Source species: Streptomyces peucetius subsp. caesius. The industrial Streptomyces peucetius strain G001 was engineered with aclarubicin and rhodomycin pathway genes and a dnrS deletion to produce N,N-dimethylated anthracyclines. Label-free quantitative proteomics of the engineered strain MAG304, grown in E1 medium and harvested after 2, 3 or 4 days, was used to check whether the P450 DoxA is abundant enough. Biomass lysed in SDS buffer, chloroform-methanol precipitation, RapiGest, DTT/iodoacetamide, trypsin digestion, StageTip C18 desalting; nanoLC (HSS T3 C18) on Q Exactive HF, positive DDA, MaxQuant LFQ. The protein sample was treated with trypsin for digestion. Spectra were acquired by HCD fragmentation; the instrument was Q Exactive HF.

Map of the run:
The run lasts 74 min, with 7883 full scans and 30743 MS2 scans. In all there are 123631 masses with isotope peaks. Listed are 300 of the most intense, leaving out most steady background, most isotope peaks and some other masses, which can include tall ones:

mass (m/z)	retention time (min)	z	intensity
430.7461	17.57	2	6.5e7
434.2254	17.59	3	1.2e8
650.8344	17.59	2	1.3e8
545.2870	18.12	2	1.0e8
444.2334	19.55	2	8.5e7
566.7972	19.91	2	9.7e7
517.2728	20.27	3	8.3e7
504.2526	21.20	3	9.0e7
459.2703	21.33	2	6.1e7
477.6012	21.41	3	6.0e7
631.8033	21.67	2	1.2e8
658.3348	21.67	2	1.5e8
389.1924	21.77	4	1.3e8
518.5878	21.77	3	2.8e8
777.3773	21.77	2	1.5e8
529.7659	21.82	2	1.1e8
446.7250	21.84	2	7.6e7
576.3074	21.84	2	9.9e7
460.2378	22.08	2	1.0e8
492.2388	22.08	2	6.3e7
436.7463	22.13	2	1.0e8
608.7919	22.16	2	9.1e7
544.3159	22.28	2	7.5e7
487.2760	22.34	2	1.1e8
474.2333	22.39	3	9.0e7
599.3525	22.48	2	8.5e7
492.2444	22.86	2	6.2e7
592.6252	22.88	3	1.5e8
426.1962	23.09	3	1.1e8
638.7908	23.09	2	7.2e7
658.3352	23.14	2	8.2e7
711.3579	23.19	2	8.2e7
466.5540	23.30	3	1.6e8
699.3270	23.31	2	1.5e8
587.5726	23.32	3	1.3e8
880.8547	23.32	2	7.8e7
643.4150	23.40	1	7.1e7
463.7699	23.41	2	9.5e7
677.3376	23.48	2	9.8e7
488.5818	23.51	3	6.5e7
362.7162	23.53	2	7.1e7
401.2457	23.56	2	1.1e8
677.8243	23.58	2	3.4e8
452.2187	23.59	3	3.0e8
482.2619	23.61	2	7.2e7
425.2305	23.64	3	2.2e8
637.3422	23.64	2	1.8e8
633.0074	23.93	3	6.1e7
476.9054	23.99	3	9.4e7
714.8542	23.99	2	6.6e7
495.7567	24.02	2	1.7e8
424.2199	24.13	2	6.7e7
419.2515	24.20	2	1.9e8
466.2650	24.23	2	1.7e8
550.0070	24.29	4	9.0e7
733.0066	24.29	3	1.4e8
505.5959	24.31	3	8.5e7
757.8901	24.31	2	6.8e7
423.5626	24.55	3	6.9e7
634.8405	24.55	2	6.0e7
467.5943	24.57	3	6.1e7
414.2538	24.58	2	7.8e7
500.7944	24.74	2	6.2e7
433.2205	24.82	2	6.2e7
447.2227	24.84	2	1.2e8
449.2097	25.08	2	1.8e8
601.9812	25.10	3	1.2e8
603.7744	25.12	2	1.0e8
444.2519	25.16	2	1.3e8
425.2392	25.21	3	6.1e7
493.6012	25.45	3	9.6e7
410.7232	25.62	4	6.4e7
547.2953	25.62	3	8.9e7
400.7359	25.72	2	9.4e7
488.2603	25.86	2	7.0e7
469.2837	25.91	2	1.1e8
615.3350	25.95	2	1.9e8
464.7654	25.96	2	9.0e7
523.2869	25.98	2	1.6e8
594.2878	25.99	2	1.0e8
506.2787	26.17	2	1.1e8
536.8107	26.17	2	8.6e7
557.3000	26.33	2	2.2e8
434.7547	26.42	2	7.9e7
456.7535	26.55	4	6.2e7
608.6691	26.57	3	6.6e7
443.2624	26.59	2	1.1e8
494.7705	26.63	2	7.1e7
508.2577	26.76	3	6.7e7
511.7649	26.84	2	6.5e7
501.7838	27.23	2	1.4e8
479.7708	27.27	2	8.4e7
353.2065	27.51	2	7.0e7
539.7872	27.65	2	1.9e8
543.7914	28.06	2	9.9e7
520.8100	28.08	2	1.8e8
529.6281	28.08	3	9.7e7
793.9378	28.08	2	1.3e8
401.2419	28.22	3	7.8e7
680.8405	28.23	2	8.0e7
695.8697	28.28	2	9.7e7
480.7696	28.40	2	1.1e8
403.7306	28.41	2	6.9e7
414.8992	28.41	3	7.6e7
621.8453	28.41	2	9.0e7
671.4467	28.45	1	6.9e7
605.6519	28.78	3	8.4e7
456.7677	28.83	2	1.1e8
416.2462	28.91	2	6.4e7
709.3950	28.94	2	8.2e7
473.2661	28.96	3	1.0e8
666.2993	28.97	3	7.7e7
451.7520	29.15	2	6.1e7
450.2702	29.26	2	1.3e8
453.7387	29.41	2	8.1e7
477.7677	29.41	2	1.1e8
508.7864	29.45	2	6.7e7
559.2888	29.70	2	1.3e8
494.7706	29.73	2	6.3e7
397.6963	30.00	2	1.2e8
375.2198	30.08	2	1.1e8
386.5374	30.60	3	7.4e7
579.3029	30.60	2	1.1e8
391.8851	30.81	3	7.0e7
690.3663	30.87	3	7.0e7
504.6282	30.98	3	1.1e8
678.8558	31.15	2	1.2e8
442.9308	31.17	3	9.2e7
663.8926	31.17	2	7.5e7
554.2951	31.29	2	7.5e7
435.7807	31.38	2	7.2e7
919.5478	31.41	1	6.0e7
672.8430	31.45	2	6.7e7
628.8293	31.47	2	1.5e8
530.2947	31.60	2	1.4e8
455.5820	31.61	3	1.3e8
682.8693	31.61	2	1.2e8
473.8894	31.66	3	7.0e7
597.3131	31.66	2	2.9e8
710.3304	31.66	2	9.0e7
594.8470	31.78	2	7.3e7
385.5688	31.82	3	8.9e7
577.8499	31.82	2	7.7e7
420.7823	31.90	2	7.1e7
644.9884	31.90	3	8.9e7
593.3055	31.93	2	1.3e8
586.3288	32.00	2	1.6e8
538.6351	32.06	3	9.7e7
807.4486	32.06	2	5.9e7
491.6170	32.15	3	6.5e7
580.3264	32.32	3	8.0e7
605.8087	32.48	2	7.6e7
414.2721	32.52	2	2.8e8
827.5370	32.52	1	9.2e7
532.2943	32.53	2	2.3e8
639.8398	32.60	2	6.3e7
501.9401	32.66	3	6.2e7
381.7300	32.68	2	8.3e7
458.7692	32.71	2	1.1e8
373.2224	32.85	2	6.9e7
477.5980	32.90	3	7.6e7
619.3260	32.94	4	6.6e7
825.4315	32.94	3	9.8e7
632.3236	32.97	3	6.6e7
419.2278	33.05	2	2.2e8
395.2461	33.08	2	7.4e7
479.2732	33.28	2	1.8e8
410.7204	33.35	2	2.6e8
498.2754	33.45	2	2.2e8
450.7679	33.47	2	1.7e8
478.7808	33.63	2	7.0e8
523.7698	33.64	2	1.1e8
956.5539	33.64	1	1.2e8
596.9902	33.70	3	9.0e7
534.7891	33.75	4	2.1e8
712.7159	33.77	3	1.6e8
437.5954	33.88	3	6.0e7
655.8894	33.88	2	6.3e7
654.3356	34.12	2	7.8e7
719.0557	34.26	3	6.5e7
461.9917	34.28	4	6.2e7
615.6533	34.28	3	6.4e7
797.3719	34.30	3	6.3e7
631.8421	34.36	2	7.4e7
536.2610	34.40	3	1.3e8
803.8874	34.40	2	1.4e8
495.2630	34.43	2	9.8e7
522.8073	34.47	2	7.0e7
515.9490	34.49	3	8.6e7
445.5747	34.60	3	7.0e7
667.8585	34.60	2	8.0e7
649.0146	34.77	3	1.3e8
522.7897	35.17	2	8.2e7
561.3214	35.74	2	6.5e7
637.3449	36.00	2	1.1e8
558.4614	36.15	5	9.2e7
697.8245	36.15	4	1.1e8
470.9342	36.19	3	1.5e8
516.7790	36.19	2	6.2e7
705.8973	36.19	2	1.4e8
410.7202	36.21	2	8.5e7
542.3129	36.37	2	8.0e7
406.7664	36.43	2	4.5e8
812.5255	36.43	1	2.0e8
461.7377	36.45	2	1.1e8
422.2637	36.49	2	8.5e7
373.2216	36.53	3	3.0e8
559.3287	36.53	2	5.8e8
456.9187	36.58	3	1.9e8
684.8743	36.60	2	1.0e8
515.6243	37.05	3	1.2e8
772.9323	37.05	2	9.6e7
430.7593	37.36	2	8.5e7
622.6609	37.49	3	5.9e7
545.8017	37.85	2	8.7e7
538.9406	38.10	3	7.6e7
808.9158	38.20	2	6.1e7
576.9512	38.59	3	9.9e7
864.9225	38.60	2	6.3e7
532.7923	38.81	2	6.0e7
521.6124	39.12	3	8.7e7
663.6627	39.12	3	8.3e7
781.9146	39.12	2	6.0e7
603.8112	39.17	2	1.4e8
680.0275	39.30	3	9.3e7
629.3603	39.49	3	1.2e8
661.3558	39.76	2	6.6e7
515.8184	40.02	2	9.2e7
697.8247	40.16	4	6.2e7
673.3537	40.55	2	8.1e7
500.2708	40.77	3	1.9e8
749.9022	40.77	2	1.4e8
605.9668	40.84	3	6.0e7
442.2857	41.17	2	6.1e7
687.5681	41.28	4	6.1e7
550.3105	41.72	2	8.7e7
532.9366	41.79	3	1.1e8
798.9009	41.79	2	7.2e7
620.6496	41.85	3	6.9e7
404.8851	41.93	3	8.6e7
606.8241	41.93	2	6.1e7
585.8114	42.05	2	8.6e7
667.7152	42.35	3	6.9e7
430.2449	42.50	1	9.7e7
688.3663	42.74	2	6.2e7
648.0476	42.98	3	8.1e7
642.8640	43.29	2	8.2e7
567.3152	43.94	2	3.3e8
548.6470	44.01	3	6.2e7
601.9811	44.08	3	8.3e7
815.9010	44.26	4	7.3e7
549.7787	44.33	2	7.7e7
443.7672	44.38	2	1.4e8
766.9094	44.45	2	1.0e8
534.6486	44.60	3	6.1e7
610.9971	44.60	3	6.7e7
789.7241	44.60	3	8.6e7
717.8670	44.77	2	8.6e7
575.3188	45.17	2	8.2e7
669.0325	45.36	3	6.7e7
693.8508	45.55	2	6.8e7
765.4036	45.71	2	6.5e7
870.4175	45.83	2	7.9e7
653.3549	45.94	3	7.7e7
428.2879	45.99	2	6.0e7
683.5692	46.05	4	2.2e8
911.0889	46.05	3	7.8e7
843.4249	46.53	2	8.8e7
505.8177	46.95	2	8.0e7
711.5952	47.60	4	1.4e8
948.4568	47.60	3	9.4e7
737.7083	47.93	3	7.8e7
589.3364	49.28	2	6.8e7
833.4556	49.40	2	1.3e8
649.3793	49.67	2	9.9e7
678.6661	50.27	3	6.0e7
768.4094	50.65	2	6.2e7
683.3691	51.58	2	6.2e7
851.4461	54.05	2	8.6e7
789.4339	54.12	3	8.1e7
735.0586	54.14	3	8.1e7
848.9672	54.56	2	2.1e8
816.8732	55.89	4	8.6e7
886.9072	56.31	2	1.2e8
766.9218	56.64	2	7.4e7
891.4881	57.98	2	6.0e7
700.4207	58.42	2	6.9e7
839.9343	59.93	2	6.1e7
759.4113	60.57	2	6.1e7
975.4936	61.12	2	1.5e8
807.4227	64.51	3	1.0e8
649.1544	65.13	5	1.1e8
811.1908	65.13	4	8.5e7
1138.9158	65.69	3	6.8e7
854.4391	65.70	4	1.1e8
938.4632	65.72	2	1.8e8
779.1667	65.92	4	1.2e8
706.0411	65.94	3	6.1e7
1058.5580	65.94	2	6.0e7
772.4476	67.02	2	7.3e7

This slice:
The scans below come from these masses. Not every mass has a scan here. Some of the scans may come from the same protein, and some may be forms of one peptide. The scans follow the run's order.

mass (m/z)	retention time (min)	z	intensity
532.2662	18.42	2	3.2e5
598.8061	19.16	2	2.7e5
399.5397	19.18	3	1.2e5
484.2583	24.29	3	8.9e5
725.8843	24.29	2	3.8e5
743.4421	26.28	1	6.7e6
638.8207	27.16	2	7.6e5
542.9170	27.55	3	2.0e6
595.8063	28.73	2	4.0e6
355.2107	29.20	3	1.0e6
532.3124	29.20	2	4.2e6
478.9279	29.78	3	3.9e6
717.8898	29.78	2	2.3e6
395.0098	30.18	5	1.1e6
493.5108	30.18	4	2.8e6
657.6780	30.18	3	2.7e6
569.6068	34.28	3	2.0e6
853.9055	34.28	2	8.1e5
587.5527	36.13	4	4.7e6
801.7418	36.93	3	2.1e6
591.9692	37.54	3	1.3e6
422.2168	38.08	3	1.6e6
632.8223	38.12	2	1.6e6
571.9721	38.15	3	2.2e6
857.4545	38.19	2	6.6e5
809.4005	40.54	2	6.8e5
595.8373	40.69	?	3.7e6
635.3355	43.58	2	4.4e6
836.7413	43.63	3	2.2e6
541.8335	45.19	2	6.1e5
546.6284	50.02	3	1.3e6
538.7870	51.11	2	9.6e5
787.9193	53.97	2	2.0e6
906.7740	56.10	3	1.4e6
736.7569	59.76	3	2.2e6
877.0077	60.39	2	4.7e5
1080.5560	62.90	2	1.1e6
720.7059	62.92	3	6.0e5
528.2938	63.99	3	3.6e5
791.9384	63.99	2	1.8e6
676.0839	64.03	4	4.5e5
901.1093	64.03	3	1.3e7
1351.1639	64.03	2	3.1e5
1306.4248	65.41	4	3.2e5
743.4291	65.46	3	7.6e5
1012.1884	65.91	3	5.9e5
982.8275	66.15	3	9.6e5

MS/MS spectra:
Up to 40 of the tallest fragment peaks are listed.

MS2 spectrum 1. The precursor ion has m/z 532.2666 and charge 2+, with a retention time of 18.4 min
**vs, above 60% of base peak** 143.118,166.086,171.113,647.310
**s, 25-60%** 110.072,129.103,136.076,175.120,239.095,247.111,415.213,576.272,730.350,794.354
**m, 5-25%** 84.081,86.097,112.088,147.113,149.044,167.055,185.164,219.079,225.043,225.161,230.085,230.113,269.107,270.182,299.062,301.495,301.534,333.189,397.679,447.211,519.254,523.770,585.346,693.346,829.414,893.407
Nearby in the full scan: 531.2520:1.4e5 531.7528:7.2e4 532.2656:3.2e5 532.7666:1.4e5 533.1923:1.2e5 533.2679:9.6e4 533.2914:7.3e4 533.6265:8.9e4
Proposed sequence: AVVM[Oxidation]AGGEGTR
Reliability: high
Other possibilities: nothing close
Fragment assignments:
* 647.310 = y7
* 143.118 = a2
* 171.113 = b2
* 576.272 = y6
* 730.350 = y8-CH4SO
* 175.120 = y1
* 794.354 = y8
* 247.111 = int. VM[Oxidation]
* 415.213 = y9-CH4SO²⁺
* 270.182 = b3
* 829.414 = y9-CH4SO
* 397.679 = y8²⁺
* 333.189 = y3
* 447.211 = y9²⁺
* 893.407 = y9
* 519.254 = y5
* 219.079 = int. M[Oxidation]A
* 112.088 = imm R-NH3

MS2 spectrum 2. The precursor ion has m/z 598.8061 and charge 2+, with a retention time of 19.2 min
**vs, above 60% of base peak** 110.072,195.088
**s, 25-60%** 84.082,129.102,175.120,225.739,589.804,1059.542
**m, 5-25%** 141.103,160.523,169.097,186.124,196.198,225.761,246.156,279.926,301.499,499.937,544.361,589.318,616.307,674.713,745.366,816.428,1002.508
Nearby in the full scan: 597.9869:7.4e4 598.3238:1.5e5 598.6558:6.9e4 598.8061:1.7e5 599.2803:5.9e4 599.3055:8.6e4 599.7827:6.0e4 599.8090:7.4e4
Proposed sequence: HGSVAETPGVSR
Reliability: fairly high
Other possibilities: nothing close
Fragment assignments:
* 110.072 = imm H
* 195.088 = b2
* 1059.542 = y11
* 175.120 = y1
* 589.804 = parent-H2O²⁺
* 1002.508 = y10
* 816.428 = y8

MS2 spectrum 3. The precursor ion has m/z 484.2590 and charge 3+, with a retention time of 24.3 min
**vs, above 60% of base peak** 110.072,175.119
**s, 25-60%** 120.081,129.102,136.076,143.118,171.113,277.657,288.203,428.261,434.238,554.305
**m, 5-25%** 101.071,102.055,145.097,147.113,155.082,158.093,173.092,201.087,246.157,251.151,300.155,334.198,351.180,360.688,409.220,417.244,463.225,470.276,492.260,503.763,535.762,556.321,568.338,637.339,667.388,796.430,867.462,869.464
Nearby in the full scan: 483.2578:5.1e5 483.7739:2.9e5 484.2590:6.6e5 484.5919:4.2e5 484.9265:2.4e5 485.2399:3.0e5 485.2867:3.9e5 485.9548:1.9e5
Proposed sequence: IGPIHNQAQAVM[Oxidation]R
Reliability: fairly high
Other possibilities: nothing close
From: AAA family ATPase (OGH68_20025, A0ABY6I9A1)
Fragment assignments:
* 175.119 = y1
* 110.072 = imm H
* 171.113 = b2
* 143.118 = a2
* 428.261 = y4-CH4SO
* 869.464 = y8-CH4SO
* 556.321 = y5-CH4SO
* 492.260 = y4
* 101.071 = imm Q
* 158.093 = y1-NH3
* 535.762 = y9²⁺
* 503.763 = y9-CH4SO²⁺
Another precursor seems to contribute: VAELHEIR, 2+, precursor 483.77. Ions: y2 288.203, b3 300.155, y3 417.244, y4 554.305, y5 667.388, y6 796.430

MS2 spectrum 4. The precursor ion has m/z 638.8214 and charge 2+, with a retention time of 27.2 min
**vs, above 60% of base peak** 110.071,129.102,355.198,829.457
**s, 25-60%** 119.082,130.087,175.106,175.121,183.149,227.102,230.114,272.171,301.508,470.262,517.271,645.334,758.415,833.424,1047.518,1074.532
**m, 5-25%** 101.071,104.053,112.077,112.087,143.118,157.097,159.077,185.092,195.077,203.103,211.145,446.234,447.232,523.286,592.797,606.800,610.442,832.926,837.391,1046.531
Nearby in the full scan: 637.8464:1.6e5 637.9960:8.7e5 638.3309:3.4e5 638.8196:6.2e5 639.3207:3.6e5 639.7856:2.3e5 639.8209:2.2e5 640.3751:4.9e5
Proposed sequence: TTGGMALQASSPR
Reliability: high
Other possibilities: nothing close
From: Cobyrinic acid a,c-diamide synthase (OGH68_07650, A0ABY6I301)
Fragment assignments:
* 829.457 = y8
* 175.121 = y1
* 758.415 = y7
* 645.334 = y6
* 1074.532 = y11
* 517.271 = y5
* 272.171 = y2
* 175.106 = a2
* 185.092 = b2-H2O
* 112.087 = imm R-NH3
* 203.103 = b2
* 104.053 = imm M
* 101.071 = imm Q
* 446.234 = y4

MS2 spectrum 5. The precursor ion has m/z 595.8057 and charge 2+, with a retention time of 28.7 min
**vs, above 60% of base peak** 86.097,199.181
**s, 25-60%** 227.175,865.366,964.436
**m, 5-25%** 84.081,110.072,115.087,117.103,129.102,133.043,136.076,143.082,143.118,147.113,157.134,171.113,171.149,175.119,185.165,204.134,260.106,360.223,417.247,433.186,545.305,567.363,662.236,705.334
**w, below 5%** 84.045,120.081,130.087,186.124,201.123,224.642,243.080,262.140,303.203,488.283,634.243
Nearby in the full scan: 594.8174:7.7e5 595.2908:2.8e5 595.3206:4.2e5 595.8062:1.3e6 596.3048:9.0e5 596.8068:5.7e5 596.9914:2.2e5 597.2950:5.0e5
Proposed sequence: IIVC[Carbamidomethyl]C[Carbamidomethyl]GAGGVGK
Reliability: high
Other possibilities: nothing close
From: ArsA family ATPase (OGH68_20020, A0ABY6IC39)
Fragment assignments:
* 86.097 = imm L/I
* 199.181 = a2
* 227.175 = b2
* 964.436 = y10
* 865.366 = y9
* 705.334 = y8
* 129.102 = y1-H2O
* 545.305 = y7
* 84.081 = imm K-NH3
* 204.134 = y2
* 417.247 = y5
* 147.113 = y1
* 260.106 = int. VC[Carbamidomethyl]
* 433.186 = y9²⁺
* 133.043 = imm C(cam)
* 360.223 = y4
* 186.124 = y2-H2O
* 303.203 = y3
* 130.087 = y1-NH3
* 488.283 = y6

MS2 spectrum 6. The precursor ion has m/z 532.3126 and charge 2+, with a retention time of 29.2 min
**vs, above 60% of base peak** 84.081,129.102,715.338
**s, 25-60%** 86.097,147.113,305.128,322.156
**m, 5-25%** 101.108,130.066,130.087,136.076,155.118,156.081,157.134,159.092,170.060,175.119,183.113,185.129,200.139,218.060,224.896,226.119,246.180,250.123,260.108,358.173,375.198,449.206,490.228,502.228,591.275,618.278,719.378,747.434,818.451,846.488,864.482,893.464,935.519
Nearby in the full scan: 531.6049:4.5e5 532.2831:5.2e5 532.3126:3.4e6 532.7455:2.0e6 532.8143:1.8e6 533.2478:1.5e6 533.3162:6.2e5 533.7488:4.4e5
Proposed sequence: KATEFAAVVK
Reliability: high
Other possibilities: nothing close
Fragment assignments:
* 84.081 = imm K-NH3
* 129.102 = y1-H2O
* 147.113 = y1
* 130.087 = y1-NH3
* 246.180 = y2
* 719.378 = b7
* 935.519 = y9
* 864.482 = y8
* 183.113 = b2-NH3
* 200.139 = b2
* 449.206 = int. ATEF
* 101.108 = a1

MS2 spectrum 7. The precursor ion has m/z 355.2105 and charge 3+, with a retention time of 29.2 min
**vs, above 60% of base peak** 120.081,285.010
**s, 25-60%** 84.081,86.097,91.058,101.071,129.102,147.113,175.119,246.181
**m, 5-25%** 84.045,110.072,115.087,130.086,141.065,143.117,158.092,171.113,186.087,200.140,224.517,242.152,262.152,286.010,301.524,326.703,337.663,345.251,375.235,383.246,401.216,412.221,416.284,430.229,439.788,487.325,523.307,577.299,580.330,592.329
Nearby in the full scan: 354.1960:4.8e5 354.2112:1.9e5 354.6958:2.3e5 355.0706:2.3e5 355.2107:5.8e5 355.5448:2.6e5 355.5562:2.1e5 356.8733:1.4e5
The same neutral mass as scan 6, at another charge and at about the same time. Recurring here: scan 6's b2, y1 and y2.
Proposed sequence: KATEFAAVVK
Reliability: high
Other possibilities: nothing close
Fragment assignments:
* 120.081 = imm F
* 84.081 = imm K-NH3
* 147.113 = y1
* 129.102 = y1-H2O
* 246.181 = y2
* 416.284 = y4
* 130.086 = y1-NH3
* 430.229 = b4
* 200.140 = b2
* 84.045 = imm E-H2O
* 487.325 = y5
* 345.251 = y3
* 242.152 = int. AAV
* 412.221 = b4-H2O
* 577.299 = b5
* 401.216 = b8-NH3²⁺

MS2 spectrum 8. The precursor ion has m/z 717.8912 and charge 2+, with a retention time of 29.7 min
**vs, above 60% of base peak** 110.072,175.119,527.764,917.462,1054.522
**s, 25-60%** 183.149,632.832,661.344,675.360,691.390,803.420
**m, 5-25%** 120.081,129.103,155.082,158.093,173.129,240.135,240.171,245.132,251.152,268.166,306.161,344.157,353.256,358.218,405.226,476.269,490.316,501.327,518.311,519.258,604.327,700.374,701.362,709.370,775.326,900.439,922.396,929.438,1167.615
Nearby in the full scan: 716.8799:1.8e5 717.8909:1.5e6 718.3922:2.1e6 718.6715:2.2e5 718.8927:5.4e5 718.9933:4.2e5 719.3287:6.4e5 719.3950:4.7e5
Relative to scan 3, this peptide measures about 15.99 Da lighter. Shared peaks include that scan's y1. Shifted by that mass, divided by the ion's charge: that scan's y4 to 476.269, y9²⁺ to 527.764.
Proposed sequence: IGPIHNQAQAVMR
Reliability: fairly high
Other possibilities: nothing close
From: AAA family ATPase (OGH68_20025, A0ABY6I9A1)
Fragment assignments:
* 175.119 = y1
* 917.462 = y8
* 1054.522 = y9
* 527.764 = y9²⁺
* 110.072 = imm H
* 661.344 = y12²⁺
* 632.832 = y11²⁺
* 675.360 = y6
* 803.420 = y7
* 268.166 = b3
* 518.311 = b5
* 405.226 = y3
* 490.316 = a5
* 1167.615 = y10
* 604.327 = y5
* 155.082 = int. GP
* 519.258 = y9-NH3²⁺
* 709.370 = parent-NH3²⁺
* 306.161 = y2
* 158.093 = y1-NH3
* 251.152 = int. IH
* 476.269 = y4
* 240.171 = a3
* 900.439 = y8-NH3

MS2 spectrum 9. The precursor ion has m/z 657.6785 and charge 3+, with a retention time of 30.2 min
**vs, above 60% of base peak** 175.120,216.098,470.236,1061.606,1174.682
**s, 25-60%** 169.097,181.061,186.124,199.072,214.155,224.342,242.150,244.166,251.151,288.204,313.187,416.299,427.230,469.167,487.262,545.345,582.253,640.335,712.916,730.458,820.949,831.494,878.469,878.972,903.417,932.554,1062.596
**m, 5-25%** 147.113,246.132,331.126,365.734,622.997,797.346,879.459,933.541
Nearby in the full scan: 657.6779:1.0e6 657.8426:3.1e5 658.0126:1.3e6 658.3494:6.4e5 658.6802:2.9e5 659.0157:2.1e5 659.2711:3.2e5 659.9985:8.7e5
Proposed sequence: SQDSEHLLETTGKELRK
Reliability: high
Other possibilities: nothing close
Fragment assignments:
* 216.098 = b2
* 1174.682 = y10
* 1061.606 = y9
* 730.458 = y6
* 878.972 = y15²⁺ iso1
* 932.554 = y8
* 545.345 = y4
* 878.469 = y15²⁺
* 469.167 = int. DSEH
* 416.299 = y3
* 712.916 = y12²⁺
* 199.072 = b2-NH3
* 820.949 = y14²⁺
* 331.126 = b3
* 797.346 = b7
* 147.113 = y1
* 365.734 = y6²⁺

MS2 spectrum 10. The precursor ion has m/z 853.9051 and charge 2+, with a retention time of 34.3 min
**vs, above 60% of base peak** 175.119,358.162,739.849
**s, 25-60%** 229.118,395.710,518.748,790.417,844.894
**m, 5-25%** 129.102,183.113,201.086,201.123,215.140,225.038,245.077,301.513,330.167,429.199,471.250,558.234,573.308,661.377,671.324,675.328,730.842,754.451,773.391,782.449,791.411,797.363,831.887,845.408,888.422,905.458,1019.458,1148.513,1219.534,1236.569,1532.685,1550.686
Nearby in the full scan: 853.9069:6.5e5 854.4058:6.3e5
Proposed sequence: LDEIAEMDEASATRR
Reliability: high
Other possibilities: nothing close
Fragment assignments:
* 739.849 = y13²⁺
* 358.162 = b3
* 175.119 = y1
* 229.118 = b2
* 790.417 = y7
* 395.710 = y7²⁺
* 844.894 = parent-H2O²⁺
* 518.748 = y9²⁺
* 1148.513 = y10-NH3
* 429.199 = int. DEIA
* 1219.534 = y11-NH3
* 675.328 = y12²⁺
* 1019.458 = y9-NH3
* 888.422 = y8-NH3
* 730.842 = y13-H2O²⁺
* 245.077 = int. DE
* 1532.685 = b14
* 1236.569 = y11
* 773.391 = y7-NH3
* 201.123 = a2
* 201.086 = int. AE
* 661.377 = y6
* 330.167 = a3
* 471.250 = b4
* 573.308 = y5-NH3
* 797.363 = y14²⁺
* 671.324 = b6
* 905.458 = y8

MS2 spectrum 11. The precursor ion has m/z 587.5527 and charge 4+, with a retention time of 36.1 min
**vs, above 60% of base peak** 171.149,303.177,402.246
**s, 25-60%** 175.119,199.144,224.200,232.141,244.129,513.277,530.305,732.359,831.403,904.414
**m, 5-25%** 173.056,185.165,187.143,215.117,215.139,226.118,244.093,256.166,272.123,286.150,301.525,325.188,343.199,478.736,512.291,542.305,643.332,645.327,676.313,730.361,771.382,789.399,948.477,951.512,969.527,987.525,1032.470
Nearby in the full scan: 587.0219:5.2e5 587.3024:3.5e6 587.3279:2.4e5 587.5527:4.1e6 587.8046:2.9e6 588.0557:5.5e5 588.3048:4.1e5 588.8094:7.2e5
Proposed sequence: VVITKDETTIVDGAGDSDQVAGR as its M+1 isotope
Reliability: high
Other possibilities: nothing close
Fragment assignments:
* 303.177 = y3
* 171.149 = a2
* 402.246 = y4
* 530.305 = y5
* 199.144 = b2
* 175.119 = y1
* 732.359 = y7
* 232.141 = y2
* 904.414 = y9
* 513.277 = y5-NH3
* 244.129 = int. KD
* 173.056 = int. DG
* 645.327 = y6
* 272.123 = int. VDG
* 244.093 = int. DQ
* 215.117 = y2-NH3
* 215.139 = int. IT
* 187.143 = int. IT-CO
* 542.305 = b10-NH3²⁺
* 286.150 = y3-NH3
* 1032.470 = y11
* 969.527 = b9-H2O

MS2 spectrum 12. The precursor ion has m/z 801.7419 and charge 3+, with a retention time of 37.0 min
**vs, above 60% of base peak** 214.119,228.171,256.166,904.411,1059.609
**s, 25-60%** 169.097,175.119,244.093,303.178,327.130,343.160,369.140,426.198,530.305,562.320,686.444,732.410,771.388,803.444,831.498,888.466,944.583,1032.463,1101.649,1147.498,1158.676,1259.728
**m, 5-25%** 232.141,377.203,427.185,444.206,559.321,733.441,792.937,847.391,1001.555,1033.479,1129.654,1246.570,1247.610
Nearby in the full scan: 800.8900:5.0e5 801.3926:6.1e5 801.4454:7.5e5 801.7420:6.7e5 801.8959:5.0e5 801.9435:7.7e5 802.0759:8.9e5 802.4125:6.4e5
Proposed sequence: [Carbamidomethyl]-VVITKDETTIVDGAGDSDQVAGR
Reliability: very low
Other possibilities: nothing close
Fragment assignments:
* 228.171 = a2
* 904.411 = y9
* 256.166 = b2
* 1147.498 = y12
* 1032.463 = y11
* 175.119 = y1
* 530.305 = y5
* 343.160 = int. DQV
* 244.093 = int. DGA
* 303.178 = y3
* 1246.570 = y13
* 232.141 = y2
* 847.391 = y8

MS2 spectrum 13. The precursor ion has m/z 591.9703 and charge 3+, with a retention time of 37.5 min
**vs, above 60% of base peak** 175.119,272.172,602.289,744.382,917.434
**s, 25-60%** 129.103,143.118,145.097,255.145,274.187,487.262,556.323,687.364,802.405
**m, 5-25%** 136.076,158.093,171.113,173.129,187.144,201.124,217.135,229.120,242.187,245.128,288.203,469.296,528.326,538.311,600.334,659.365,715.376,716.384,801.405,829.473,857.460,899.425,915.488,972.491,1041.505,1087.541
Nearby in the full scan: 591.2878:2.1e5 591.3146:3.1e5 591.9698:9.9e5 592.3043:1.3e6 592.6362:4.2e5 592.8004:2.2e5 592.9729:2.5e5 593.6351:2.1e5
Proposed sequence: RLAQSMGIDSLDNTPR
Reliability: high
Other possibilities: nothing close
From: ArsA family ATPase (OGH68_20020, A0ABY6IC39)
Fragment assignments:
* 272.172 = y2
* 744.382 = b7
* 602.289 = y5
* 175.119 = y1
* 917.434 = y8
* 487.262 = y4
* 556.323 = b5
* 802.405 = y7
* 143.118 = int. GI-CO
* 687.364 = b6
* 255.145 = y2-NH3
* 716.384 = a7
* 715.376 = y6
* 972.491 = b9
* 173.129 = int. SL-CO
* 829.473 = a8
* 171.113 = int. GI
* 857.460 = b8
* 538.311 = b5-H2O
* 659.365 = a6
* 1041.505 = b10-H2O
* 469.296 = b4
* 1087.541 = y10
* 229.120 = int. ID
* 158.093 = y1-NH3
* 201.124 = int. SL
* 528.326 = a5
* 899.425 = y8-H2O

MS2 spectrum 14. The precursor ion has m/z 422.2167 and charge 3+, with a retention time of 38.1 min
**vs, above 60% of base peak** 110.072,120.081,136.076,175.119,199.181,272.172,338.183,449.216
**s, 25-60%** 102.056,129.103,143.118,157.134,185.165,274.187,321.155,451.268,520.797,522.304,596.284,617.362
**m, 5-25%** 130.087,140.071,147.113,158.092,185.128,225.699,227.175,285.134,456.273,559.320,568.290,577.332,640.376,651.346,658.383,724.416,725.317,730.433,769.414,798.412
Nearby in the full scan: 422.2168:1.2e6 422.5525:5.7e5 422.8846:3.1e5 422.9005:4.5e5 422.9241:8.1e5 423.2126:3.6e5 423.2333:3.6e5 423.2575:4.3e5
Proposed sequence: ETVHFEAIYR
Reliability: high
Other possibilities: nothing close
Fragment assignments:
* 338.183 = y2
* 175.119 = y1
* 120.081 = imm F
* 110.072 = imm H
* 449.216 = b4-H2O
* 136.076 = imm Y
* 451.268 = y3
* 522.304 = y4
* 102.056 = a1
* 157.134 = int. AI-CO
* 596.284 = b5-H2O
* 321.155 = y2-NH3
* 158.092 = y1-NH3
* 798.412 = y6
* 185.128 = int. AI
* 651.346 = y5
* 285.134 = int. HF

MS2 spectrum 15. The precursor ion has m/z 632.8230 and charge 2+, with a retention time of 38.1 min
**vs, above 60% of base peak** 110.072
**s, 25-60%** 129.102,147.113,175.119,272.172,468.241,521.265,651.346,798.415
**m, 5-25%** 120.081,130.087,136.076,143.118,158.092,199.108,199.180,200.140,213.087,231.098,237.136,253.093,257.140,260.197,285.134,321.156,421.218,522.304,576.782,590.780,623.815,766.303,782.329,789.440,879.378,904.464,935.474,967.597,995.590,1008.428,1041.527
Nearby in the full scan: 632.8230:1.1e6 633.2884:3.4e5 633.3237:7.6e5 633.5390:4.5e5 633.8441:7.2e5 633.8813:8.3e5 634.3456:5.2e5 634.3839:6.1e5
The same neutral mass as scan 14, in a different charge state and at about the same time. Recurring here: scan 14's y1, y4, y5 and y6.
Proposed sequence: ETVHFEAIYR
Reliability: high
Other possibilities: nothing close
Fragment assignments:
* 110.072 = imm H
* 798.415 = y6
* 175.119 = y1
* 468.241 = y7²⁺
* 651.346 = y5
* 935.474 = y7
* 522.304 = y4
* 623.815 = parent-H2O²⁺
* 213.087 = b2-H2O
* 136.076 = imm Y
* 231.098 = b2
* 120.081 = imm F
* 257.140 = int. HF-CO
* 158.092 = y1-NH3
* 285.134 = int. HF
* 237.136 = int. VH
* 321.156 = y2-NH3

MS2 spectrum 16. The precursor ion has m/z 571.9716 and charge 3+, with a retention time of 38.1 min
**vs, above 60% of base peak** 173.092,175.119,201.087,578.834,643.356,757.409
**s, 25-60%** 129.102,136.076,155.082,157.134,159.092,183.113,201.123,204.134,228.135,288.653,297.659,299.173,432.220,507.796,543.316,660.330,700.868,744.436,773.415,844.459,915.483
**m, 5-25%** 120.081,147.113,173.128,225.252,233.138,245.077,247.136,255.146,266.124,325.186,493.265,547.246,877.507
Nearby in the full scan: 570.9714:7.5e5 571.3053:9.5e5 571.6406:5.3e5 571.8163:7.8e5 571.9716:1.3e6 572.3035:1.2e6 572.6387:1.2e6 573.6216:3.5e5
Proposed sequence: AELDEAAGGRPVYLPR
Reliability: high
Other possibilities: nothing close
Fragment assignments:
* 757.409 = y14²⁺
* 173.092 = a2
* 201.087 = b2
* 175.119 = y1
* 643.356 = y12²⁺
* 578.834 = y11²⁺
* 700.868 = y13²⁺
* 136.076 = imm Y
* 744.436 = y6
* 543.316 = y10²⁺
* 507.796 = y9²⁺
* 255.146 = y2-NH3
* 245.077 = int. DE

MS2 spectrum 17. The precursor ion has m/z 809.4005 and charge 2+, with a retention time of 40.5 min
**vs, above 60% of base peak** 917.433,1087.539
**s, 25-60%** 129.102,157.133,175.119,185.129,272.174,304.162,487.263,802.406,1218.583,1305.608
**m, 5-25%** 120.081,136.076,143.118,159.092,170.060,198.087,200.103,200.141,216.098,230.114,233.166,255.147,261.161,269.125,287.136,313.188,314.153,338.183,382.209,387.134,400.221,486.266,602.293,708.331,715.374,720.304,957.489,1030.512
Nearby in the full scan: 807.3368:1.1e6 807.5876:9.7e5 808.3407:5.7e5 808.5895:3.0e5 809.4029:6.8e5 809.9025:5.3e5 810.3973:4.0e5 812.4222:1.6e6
Relative to scan 13, the neutral mass is about 156.10 Da lighter. The peaks in common include scan 13's y1, y2, y4, y5, y6, y7, y8 and y10. Shifted by that mass: scan 13's b4 to 313.188 (b3 here), b5 to 400.221 (b4 here).
Proposed sequence: LAQSMGIDSLDNTPR
Reliability: high
Other possibilities: nothing close
From: ArsA family ATPase (OGH68_20020, A0ABY6IC39)
Fragment assignments:
* 1087.539 = y10
* 917.433 = y8
* 802.406 = y7
* 175.119 = y1
* 487.263 = y4
* 1305.608 = y12
* 185.129 = b2
* 1218.583 = y11
* 272.174 = y2
* 157.133 = a2
* 313.188 = b3
* 1030.512 = y9
* 216.098 = int. QS
* 200.103 = int. AQ
* 198.087 = int. QS-H2O
* 255.147 = y2-NH3
* 602.293 = y5
* 400.221 = b4
* 708.331 = y13-H2O²⁺
* 382.209 = b4-H2O
* 715.374 = y6
* 287.136 = int. AQS
* 269.125 = int. AQS-H2O

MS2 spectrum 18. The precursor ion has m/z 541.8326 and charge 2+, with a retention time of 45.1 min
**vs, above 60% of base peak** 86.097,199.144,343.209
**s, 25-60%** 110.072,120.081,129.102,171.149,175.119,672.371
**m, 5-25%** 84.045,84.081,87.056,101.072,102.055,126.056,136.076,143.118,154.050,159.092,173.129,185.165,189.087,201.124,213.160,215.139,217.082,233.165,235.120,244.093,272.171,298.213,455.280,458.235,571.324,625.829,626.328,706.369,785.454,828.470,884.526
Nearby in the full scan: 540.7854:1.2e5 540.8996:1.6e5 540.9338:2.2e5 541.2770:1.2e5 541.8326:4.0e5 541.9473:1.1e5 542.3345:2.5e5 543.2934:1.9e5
Proposed sequence: VVVLTIDPAR
Reliability: high
Other possibilities: nothing close
From: ArsA family ATPase (OGH68_20020, A0ABY6IC39)
Fragment assignments:
* 86.097 = imm L/I
* 343.209 = y3
* 199.144 = b2
* 171.149 = a2
* 175.119 = y1
* 672.371 = y6
* 785.454 = y7
* 185.165 = int. VL-CO
* 884.526 = y8
* 298.213 = b3
* 571.324 = y5
* 213.160 = int. VL
* 215.139 = int. LT
* 458.235 = y4

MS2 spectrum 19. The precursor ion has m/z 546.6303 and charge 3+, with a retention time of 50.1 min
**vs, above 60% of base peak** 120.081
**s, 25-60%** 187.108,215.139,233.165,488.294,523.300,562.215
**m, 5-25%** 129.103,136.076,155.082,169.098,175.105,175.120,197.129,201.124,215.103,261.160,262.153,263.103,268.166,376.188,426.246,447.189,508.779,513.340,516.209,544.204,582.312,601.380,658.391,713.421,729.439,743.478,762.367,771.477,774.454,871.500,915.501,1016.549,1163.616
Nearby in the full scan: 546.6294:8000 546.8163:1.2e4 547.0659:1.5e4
Proposed sequence: LFDVFTGEQIGAGRK
Reliability: high
Other possibilities: nothing close
Fragment assignments:
* 120.081 = imm F
* 233.165 = a2
* 488.294 = y5
* 187.108 = int. DV-CO
* 915.501 = y9
* 1016.549 = y10
* 376.188 = b3
* 129.103 = y1-H2O
* 601.380 = y6
* 582.312 = y11²⁺
* 215.103 = int. DV
* 729.439 = y7
* 263.103 = int. FD
* 261.160 = b2
* 508.779 = y10²⁺
* 1163.616 = y11

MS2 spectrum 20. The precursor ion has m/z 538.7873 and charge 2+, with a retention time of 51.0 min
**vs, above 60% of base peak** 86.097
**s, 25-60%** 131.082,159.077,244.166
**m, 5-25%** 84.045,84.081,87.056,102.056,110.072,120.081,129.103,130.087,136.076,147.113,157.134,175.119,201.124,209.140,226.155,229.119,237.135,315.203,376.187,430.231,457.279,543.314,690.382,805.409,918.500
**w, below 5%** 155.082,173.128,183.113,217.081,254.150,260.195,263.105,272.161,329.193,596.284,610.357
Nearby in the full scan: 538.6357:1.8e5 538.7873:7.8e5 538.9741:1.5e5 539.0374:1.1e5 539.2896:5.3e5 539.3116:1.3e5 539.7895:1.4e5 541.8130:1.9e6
Proposed sequence: SALDFLDAPK
Reliability: high
Other possibilities: nothing close
From: ArsA family ATPase (OGH68_20020, A0ABY6IC39)
Fragment assignments:
* 86.097 = imm L/I
* 131.082 = a2
* 244.166 = y2
* 159.077 = b2
* 805.409 = y7
* 120.081 = imm F
* 690.382 = y6
* 129.103 = y1-H2O
* 84.081 = imm K-NH3
* 315.203 = y3
* 147.113 = y1
* 430.231 = y4
* 201.124 = int. LD-CO
* 543.314 = y5
* 130.087 = y1-NH3
* 226.155 = y2-H2O
* 376.187 = int. LDF
* 229.119 = int. LD
* 918.500 = y8
* 263.105 = int. DF
* 272.161 = b3
* 254.150 = b3-H2O

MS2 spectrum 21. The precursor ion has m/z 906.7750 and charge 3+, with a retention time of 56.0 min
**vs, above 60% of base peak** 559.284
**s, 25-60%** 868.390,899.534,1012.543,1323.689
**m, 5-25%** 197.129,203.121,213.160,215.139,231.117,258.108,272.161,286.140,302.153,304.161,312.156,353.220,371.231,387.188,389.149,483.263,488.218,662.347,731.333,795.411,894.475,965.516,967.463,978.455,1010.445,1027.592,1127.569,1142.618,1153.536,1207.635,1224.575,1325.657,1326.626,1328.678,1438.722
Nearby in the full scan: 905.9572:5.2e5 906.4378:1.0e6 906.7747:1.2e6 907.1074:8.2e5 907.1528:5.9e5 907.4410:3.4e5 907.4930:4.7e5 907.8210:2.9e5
Proposed sequence: VLTGLDVTGM[Oxidation]QNFTAWVHGDPSAER as its M+1 isotope
Reliability: fairly high
Other possibilities: nothing close
Fragment assignments:
* 559.284 = y5
* 868.390 = y8
* 731.333 = y7
* 213.160 = b2
* 387.188 = int. TGLD
* 967.463 = y9
* 1153.536 = y10
* 272.161 = int. LTG
* 1224.575 = y11
* 1328.678 = b13-CH4SO
* 304.161 = y2
* 371.231 = b4
* 1010.445 = y18²⁺
* 353.220 = b4-H2O
* 286.140 = int. GLD
* 978.455 = y18-CH4SO²⁺

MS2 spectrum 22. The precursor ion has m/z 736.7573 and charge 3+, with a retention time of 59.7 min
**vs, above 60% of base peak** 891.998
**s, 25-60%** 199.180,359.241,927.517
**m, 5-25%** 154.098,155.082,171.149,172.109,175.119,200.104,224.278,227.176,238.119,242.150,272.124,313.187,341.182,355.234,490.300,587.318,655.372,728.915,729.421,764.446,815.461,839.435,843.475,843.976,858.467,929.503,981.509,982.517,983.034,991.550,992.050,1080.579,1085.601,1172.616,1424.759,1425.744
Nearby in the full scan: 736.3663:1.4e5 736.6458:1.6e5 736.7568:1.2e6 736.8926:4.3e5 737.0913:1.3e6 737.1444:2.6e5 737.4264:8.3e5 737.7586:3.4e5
Proposed sequence: LLQAPGTAFLVVAAPERDALR
Reliability: high
Other possibilities: nothing close
From: ArsA family ATPase (OGH68_20020, A0ABY6IC39)
Fragment assignments:
* 891.998 = y17²⁺
* 199.180 = a2
* 927.517 = y8
* 359.241 = y3
* 355.234 = b3
* 175.119 = y1
* 227.176 = b2
* 992.050 = y19²⁺ iso1
* 983.034 = y19-NH3²⁺
* 991.550 = y19²⁺
* 843.976 = y16²⁺ iso1
* 155.082 = int. PG
* 242.150 = int. LQ
* 843.475 = y16²⁺
* 200.104 = int. QA
* 172.109 = int. QA-CO
* 313.187 = int. LQA
* 729.421 = y13²⁺ iso1
* 1080.579 = y10-NH3
* 764.446 = y14²⁺
* 728.915 = y13²⁺
* 982.517 = y9-NH3 iso1
* 839.435 = y7-NH3
* 655.372 = y12²⁺
* 981.509 = y9-NH3
* 587.318 = int. PGTAFL

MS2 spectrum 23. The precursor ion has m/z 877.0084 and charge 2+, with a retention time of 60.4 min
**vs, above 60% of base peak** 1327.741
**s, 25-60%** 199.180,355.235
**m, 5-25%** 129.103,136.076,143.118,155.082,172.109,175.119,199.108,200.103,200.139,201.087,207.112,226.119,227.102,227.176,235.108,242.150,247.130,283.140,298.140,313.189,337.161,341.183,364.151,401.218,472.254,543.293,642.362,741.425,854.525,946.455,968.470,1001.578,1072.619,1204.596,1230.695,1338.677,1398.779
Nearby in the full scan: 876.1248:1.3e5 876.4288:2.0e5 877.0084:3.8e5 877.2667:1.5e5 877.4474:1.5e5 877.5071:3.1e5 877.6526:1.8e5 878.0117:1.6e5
Against scan 22, this peptide measures about 455.25 Da lighter. Shared peaks include scan 22's b2, b3 and y1.
Proposed sequence: LLQAPGTAFLVVAAPER
Reliability: high
Other possibilities: nothing close
From: ArsA family ATPase (OGH68_20020, A0ABY6IC39)
Fragment assignments:
* 1327.741 = y13
* 355.235 = b3
* 199.180 = a2
* 175.119 = y1
* 1398.779 = y14
* 642.362 = y6
* 227.176 = b2
* 200.103 = int. QA
* 227.102 = int. PE
* 741.425 = y7
* 1001.578 = y9
* 226.119 = int. APG
* 543.293 = y5
* 472.254 = y4
* 401.218 = y3
* 242.150 = int. LQ
* 854.525 = y8
* 313.189 = int. LQA
* 1230.695 = y12
* 1072.619 = y10
* 199.108 = int. PE-CO
* 172.109 = int. QA-CO
* 298.140 = int. APE
* 155.082 = int. PG

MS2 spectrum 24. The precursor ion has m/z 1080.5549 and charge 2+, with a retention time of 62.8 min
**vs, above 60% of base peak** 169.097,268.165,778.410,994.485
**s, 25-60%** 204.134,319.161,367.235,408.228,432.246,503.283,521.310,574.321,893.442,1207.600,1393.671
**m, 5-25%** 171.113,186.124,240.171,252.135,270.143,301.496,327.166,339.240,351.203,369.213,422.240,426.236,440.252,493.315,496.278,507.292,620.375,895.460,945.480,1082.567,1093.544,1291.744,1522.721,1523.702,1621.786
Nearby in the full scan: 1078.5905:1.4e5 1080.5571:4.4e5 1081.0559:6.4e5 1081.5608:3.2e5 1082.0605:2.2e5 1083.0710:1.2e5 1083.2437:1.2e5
Proposed sequence: IGTPAVVEWNVTN[Deamidated]GFAALDGK
Reliability: fairly high
Other possibilities: nothing close
Fragment assignments:
* 778.410 = y8
* 268.165 = int. PAV
* 169.097 = int. PA
* 994.485 = y10
* 893.442 = y9
* 503.283 = y5
* 521.310 = b6-H2O
* 204.134 = y2
* 319.161 = y3
* 1393.671 = y13
* 432.246 = y4
* 367.235 = int. PAVV
* 1207.600 = y12
* 574.321 = y6
* 186.124 = y2-H2O
* 1522.721 = y14
* 1093.544 = y11
* 1621.786 = y15
* 620.375 = b7-H2O
* 327.166 = int. GTPA
* 496.278 = int. PAVVE
* 252.135 = int. TPA-H2O
* 171.113 = b2
* 422.240 = b5-H2O
* 270.143 = int. TPA
* 351.203 = b4-H2O
* 369.213 = b4
* 440.252 = b5

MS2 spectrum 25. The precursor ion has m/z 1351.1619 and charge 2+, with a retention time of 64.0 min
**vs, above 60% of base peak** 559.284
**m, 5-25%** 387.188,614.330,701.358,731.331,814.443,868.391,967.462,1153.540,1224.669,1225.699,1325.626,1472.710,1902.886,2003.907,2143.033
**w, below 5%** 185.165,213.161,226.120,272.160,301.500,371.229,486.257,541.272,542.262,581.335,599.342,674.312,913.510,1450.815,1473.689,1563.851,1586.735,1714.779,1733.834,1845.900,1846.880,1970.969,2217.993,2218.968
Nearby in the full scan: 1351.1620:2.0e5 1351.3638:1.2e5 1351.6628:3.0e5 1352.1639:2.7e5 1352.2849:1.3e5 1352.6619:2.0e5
Proposed sequence: VLTGLDVTGMQNFTAWVHGDPSAER
Reliability: high
Other possibilities: nothing close
Fragment assignments:
* 559.284 = y5
* 868.391 = y8
* 731.331 = y7
* 1153.540 = y10
* 967.462 = y9
* 2003.907 = y18
* 387.188 = int. TGLD
* 1325.626 = y12
* 2143.033 = b20
* 1586.735 = y14
* 599.342 = b6
* 1714.779 = y15
* 581.335 = b6-H2O
* 272.160 = int. LTG
* 541.272 = y5-H2O
* 185.165 = a2
* 542.262 = y5-NH3
* 213.161 = b2
* 674.312 = y6
* 2217.993 = y20
* 371.229 = b4
* 1970.969 = b18

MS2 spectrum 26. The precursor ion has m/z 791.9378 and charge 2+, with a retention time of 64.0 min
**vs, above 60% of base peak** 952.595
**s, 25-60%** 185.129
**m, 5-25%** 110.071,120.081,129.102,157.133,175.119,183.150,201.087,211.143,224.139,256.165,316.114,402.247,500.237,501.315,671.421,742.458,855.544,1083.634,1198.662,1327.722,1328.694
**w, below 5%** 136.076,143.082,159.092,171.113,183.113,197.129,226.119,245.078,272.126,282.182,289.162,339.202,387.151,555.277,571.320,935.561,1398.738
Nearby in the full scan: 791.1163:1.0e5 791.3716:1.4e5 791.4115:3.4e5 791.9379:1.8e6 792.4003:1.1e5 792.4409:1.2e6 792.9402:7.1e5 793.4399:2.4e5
Proposed sequence: LAAEDMPLAGLVLNR
Reliability: high
Other possibilities: nothing close
From: ArsA family ATPase (OGH68_20020, A0ABY6IC39)
Fragment assignments:
* 952.595 = y9
* 185.129 = b2
* 671.421 = y6
* 316.114 = int. AED
* 1198.662 = y11
* 1083.634 = y10
* 742.458 = y7
* 157.133 = a2
* 201.087 = int. AE
* 175.119 = y1
* 256.165 = b3
* 183.150 = int. PL-CO
* 855.544 = y8
* 402.247 = y3
* 500.237 = b5
* 501.315 = y4
* 211.143 = int. PL
* 387.151 = int. AAED
* 282.182 = int. PLA
* 272.126 = int. AAE
* 1398.738 = y13
* 245.078 = int. ED
* 143.082 = int. AA
* 935.561 = y9-NH3
* 289.162 = y2
* 171.113 = int. GL
* 339.202 = int. PLAG

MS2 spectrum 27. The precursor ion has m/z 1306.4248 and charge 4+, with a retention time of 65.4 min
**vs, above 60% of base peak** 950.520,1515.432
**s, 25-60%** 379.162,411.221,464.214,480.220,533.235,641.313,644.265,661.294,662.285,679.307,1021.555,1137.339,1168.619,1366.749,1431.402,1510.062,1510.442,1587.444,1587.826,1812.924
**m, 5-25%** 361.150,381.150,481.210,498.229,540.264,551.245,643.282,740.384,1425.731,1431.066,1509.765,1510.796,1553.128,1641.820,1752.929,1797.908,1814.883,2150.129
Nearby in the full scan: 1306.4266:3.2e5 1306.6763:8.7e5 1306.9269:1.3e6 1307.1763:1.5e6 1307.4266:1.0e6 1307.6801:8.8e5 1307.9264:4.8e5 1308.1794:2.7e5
Proposed sequence: no reliable match

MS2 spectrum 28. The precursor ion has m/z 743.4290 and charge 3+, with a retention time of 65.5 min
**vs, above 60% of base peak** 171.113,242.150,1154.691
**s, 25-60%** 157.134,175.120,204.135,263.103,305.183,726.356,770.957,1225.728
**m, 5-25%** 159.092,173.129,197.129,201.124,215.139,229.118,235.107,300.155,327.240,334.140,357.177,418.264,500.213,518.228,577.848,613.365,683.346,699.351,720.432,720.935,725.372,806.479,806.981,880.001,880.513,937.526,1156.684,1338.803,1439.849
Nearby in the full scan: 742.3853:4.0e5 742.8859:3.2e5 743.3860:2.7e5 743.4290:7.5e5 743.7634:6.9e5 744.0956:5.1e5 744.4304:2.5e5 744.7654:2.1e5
Proposed sequence: IGAIDFATTIAPGVRDVLLTGK
Reliability: high
Other possibilities: nothing close
From: AAA family ATPase (OGH68_20025, A0ABY6I9A1)
Fragment assignments:
* 242.150 = b3
* 171.113 = b2
* 1154.691 = y11
* 1225.728 = y12
* 204.135 = y2
* 305.183 = y3
* 770.957 = y15²⁺
* 263.103 = int. DF
* 357.177 = int. GAID
* 937.526 = y18²⁺
* 197.129 = int. TI-H2O
* 806.981 = y16²⁺ iso1
* 235.107 = int. DF-CO
* 229.118 = int. ID
* 300.155 = int. AID
* 418.264 = y4
* 806.479 = y16²⁺
* 1338.803 = y13
* 215.139 = int. TI
* 720.935 = y14²⁺ iso1
* 1439.849 = y14
* 334.140 = int. DFA
* 613.365 = y12²⁺
* 577.848 = y11²⁺
* 720.432 = y14²⁺
* 201.124 = y4-NH3²⁺
* 880.001 = y17²⁺

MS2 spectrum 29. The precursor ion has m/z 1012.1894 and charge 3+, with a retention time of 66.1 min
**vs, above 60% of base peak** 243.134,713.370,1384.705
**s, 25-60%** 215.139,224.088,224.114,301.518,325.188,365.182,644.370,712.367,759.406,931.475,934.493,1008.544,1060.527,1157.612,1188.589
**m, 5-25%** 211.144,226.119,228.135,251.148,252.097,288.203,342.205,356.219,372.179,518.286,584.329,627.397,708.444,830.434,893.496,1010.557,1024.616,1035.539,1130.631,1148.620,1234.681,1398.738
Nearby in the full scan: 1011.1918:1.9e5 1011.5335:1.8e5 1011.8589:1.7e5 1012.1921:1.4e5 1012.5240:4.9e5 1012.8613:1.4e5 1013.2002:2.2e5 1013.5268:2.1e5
Proposed sequence: SPETAVHLVTLLEEMPVQETADGVAELR
Reliability: fairly high
Other possibilities: nothing close
From: AAA family ATPase (OGH68_20025, A0ABY6I9A1)
Fragment assignments:
* 1384.705 = y13
* 644.370 = y6
* 931.475 = y9
* 1060.527 = y10
* 1188.589 = y11
* 934.493 = b9
* 325.188 = int. PVQ
* 759.406 = y7
* 1035.539 = b10
* 356.219 = int. LLE
* 1148.620 = b11
* 1130.631 = b11-H2O
* 830.434 = y8
* 288.203 = y2
* 228.135 = int. GVA
* 518.286 = b10²⁺

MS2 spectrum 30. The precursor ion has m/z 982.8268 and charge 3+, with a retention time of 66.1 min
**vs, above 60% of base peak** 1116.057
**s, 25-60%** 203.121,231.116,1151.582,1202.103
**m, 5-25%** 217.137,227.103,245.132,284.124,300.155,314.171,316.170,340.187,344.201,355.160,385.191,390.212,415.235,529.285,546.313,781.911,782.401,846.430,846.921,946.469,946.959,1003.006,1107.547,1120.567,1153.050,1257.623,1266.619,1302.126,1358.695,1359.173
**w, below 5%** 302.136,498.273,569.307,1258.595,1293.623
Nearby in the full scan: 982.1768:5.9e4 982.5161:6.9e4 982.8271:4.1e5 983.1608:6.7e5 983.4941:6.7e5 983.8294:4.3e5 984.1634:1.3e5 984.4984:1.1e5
Proposed sequence: VMIAETAPEIAEEYYVSYLLDRTNR
Reliability: high
Other possibilities: nothing close
Fragment assignments:
* 1116.057 = y18²⁺
* 231.116 = b2
* 203.121 = a2
* 1202.103 = y20²⁺
* 1151.582 = y19²⁺
* 546.313 = y4
* 1302.126 = y22²⁺
* 344.201 = b3
* 1266.619 = y21²⁺
* 1358.695 = y23²⁺
* 284.124 = int. AET-H2O
* 1107.547 = y18-NH3²⁺
* 227.103 = int. PE
* 1003.006 = y16²⁺
* 946.469 = y15²⁺
* 217.137 = int. MI-CO
* 340.187 = int. PEI
* 846.430 = y13²⁺
* 529.285 = y4-NH3
* 390.212 = y3
* 314.171 = int. IAE
* 415.235 = b4
* 1257.623 = y21-H2O²⁺
* 781.911 = y12²⁺
* 316.170 = int. MIA
* 245.132 = int. MI
* 1120.567 = y9-NH3
* 302.136 = int. AET
* 1293.623 = y22-NH3²⁺
* 569.307 = y9²⁺

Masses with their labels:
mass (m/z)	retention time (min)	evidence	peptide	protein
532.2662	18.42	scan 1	AVVM[Oxidation]AGGEGTR	-
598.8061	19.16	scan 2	HGSVAETPGVSR	-
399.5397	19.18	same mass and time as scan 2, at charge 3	HGSVAETPGVSR	-
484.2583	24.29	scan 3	IGPIHNQAQAVM[Oxidation]R	AAA family ATPase (A0ABY6I9A1)
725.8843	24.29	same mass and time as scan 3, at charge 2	IGPIHNQAQAVM[Oxidation]R	AAA family ATPase (A0ABY6I9A1)
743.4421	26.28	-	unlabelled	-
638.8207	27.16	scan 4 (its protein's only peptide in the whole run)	TTGGMALQASSPR	Cobyrinic acid a,c-diamide synthase (A0ABY6I301) (rests on one peptide)
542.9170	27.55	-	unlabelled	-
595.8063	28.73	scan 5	IIVC[Carbamidomethyl]C[Carbamidomethyl]GAGGVGK	ArsA family ATPase (A0ABY6IC39)
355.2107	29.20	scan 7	KATEFAAVVK	-
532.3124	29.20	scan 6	KATEFAAVVK	-
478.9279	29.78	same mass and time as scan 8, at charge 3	IGPIHNQAQAVMR	AAA family ATPase (A0ABY6I9A1)
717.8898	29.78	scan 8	IGPIHNQAQAVMR	AAA family ATPase (A0ABY6I9A1)
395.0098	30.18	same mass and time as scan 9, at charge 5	SQDSEHLLETTGKELRK	-
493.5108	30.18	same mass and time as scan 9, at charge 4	SQDSEHLLETTGKELRK	-
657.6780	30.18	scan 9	SQDSEHLLETTGKELRK	-
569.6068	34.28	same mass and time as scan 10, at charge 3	LDEIAEMDEASATRR	-
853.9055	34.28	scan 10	LDEIAEMDEASATRR	-
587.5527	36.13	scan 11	VVITKDETTIVDGAGDSDQVAGR as its M+1 isotope	-
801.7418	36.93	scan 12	[Carbamidomethyl]-VVITKDETTIVDGAGDSDQVAGR (only a guess)	-
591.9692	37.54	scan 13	RLAQSMGIDSLDNTPR	ArsA family ATPase (A0ABY6IC39)
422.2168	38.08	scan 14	ETVHFEAIYR	-
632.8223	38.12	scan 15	ETVHFEAIYR	-
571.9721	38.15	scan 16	AELDEAAGGRPVYLPR	-
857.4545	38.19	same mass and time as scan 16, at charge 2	AELDEAAGGRPVYLPR	-
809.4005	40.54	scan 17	LAQSMGIDSLDNTPR	ArsA family ATPase (A0ABY6IC39)
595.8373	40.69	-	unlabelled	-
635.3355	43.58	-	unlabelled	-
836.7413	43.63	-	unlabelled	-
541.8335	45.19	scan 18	VVVLTIDPAR	ArsA family ATPase (A0ABY6IC39)
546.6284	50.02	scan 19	LFDVFTGEQIGAGRK	-
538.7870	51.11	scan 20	SALDFLDAPK	ArsA family ATPase (A0ABY6IC39)
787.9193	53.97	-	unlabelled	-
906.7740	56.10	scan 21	VLTGLDVTGM[Oxidation]QNFTAWVHGDPSAER as its M+1 isotope	-
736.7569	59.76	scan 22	LLQAPGTAFLVVAAPERDALR	ArsA family ATPase (A0ABY6IC39)
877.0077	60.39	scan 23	LLQAPGTAFLVVAAPER	ArsA family ATPase (A0ABY6IC39)
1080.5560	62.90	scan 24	IGTPAVVEWNVTN[Deamidated]GFAALDGK	-
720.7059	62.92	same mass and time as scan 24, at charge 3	IGTPAVVEWNVTN[Deamidated]GFAALDGK	-
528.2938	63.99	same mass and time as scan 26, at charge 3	LAAEDMPLAGLVLNR	ArsA family ATPase (A0ABY6IC39)
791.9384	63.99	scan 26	LAAEDMPLAGLVLNR	ArsA family ATPase (A0ABY6IC39)
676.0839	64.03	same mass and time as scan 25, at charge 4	VLTGLDVTGMQNFTAWVHGDPSAER	-
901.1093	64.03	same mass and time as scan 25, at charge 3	VLTGLDVTGMQNFTAWVHGDPSAER	-
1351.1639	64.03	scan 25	VLTGLDVTGMQNFTAWVHGDPSAER	-
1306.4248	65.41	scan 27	unlabelled	-
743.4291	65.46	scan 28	IGAIDFATTIAPGVRDVLLTGK	AAA family ATPase (A0ABY6I9A1)
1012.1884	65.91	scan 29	SPETAVHLVTLLEEMPVQETADGVAELR	AAA family ATPase (A0ABY6I9A1)
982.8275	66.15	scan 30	VMIAETAPEIAEEYYVSYLLDRTNR	-

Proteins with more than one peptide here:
- Scans 3, 8, 28 and 29: 3 peptides of AAA family ATPase (OGH68_20025, A0ABY6I9A1). These scans cover residues 100-121, 166-178 and 182-209 of its 320 residues.
- Scans 5, 13, 17, 18, 20, 22, 23 and 26: 8 peptides of ArsA family ATPase (OGH68_20020, A0ABY6IC39). These scans cover residues 22-33, 51-76, 177-186, 262-282 and 291-305 of its 472 residues.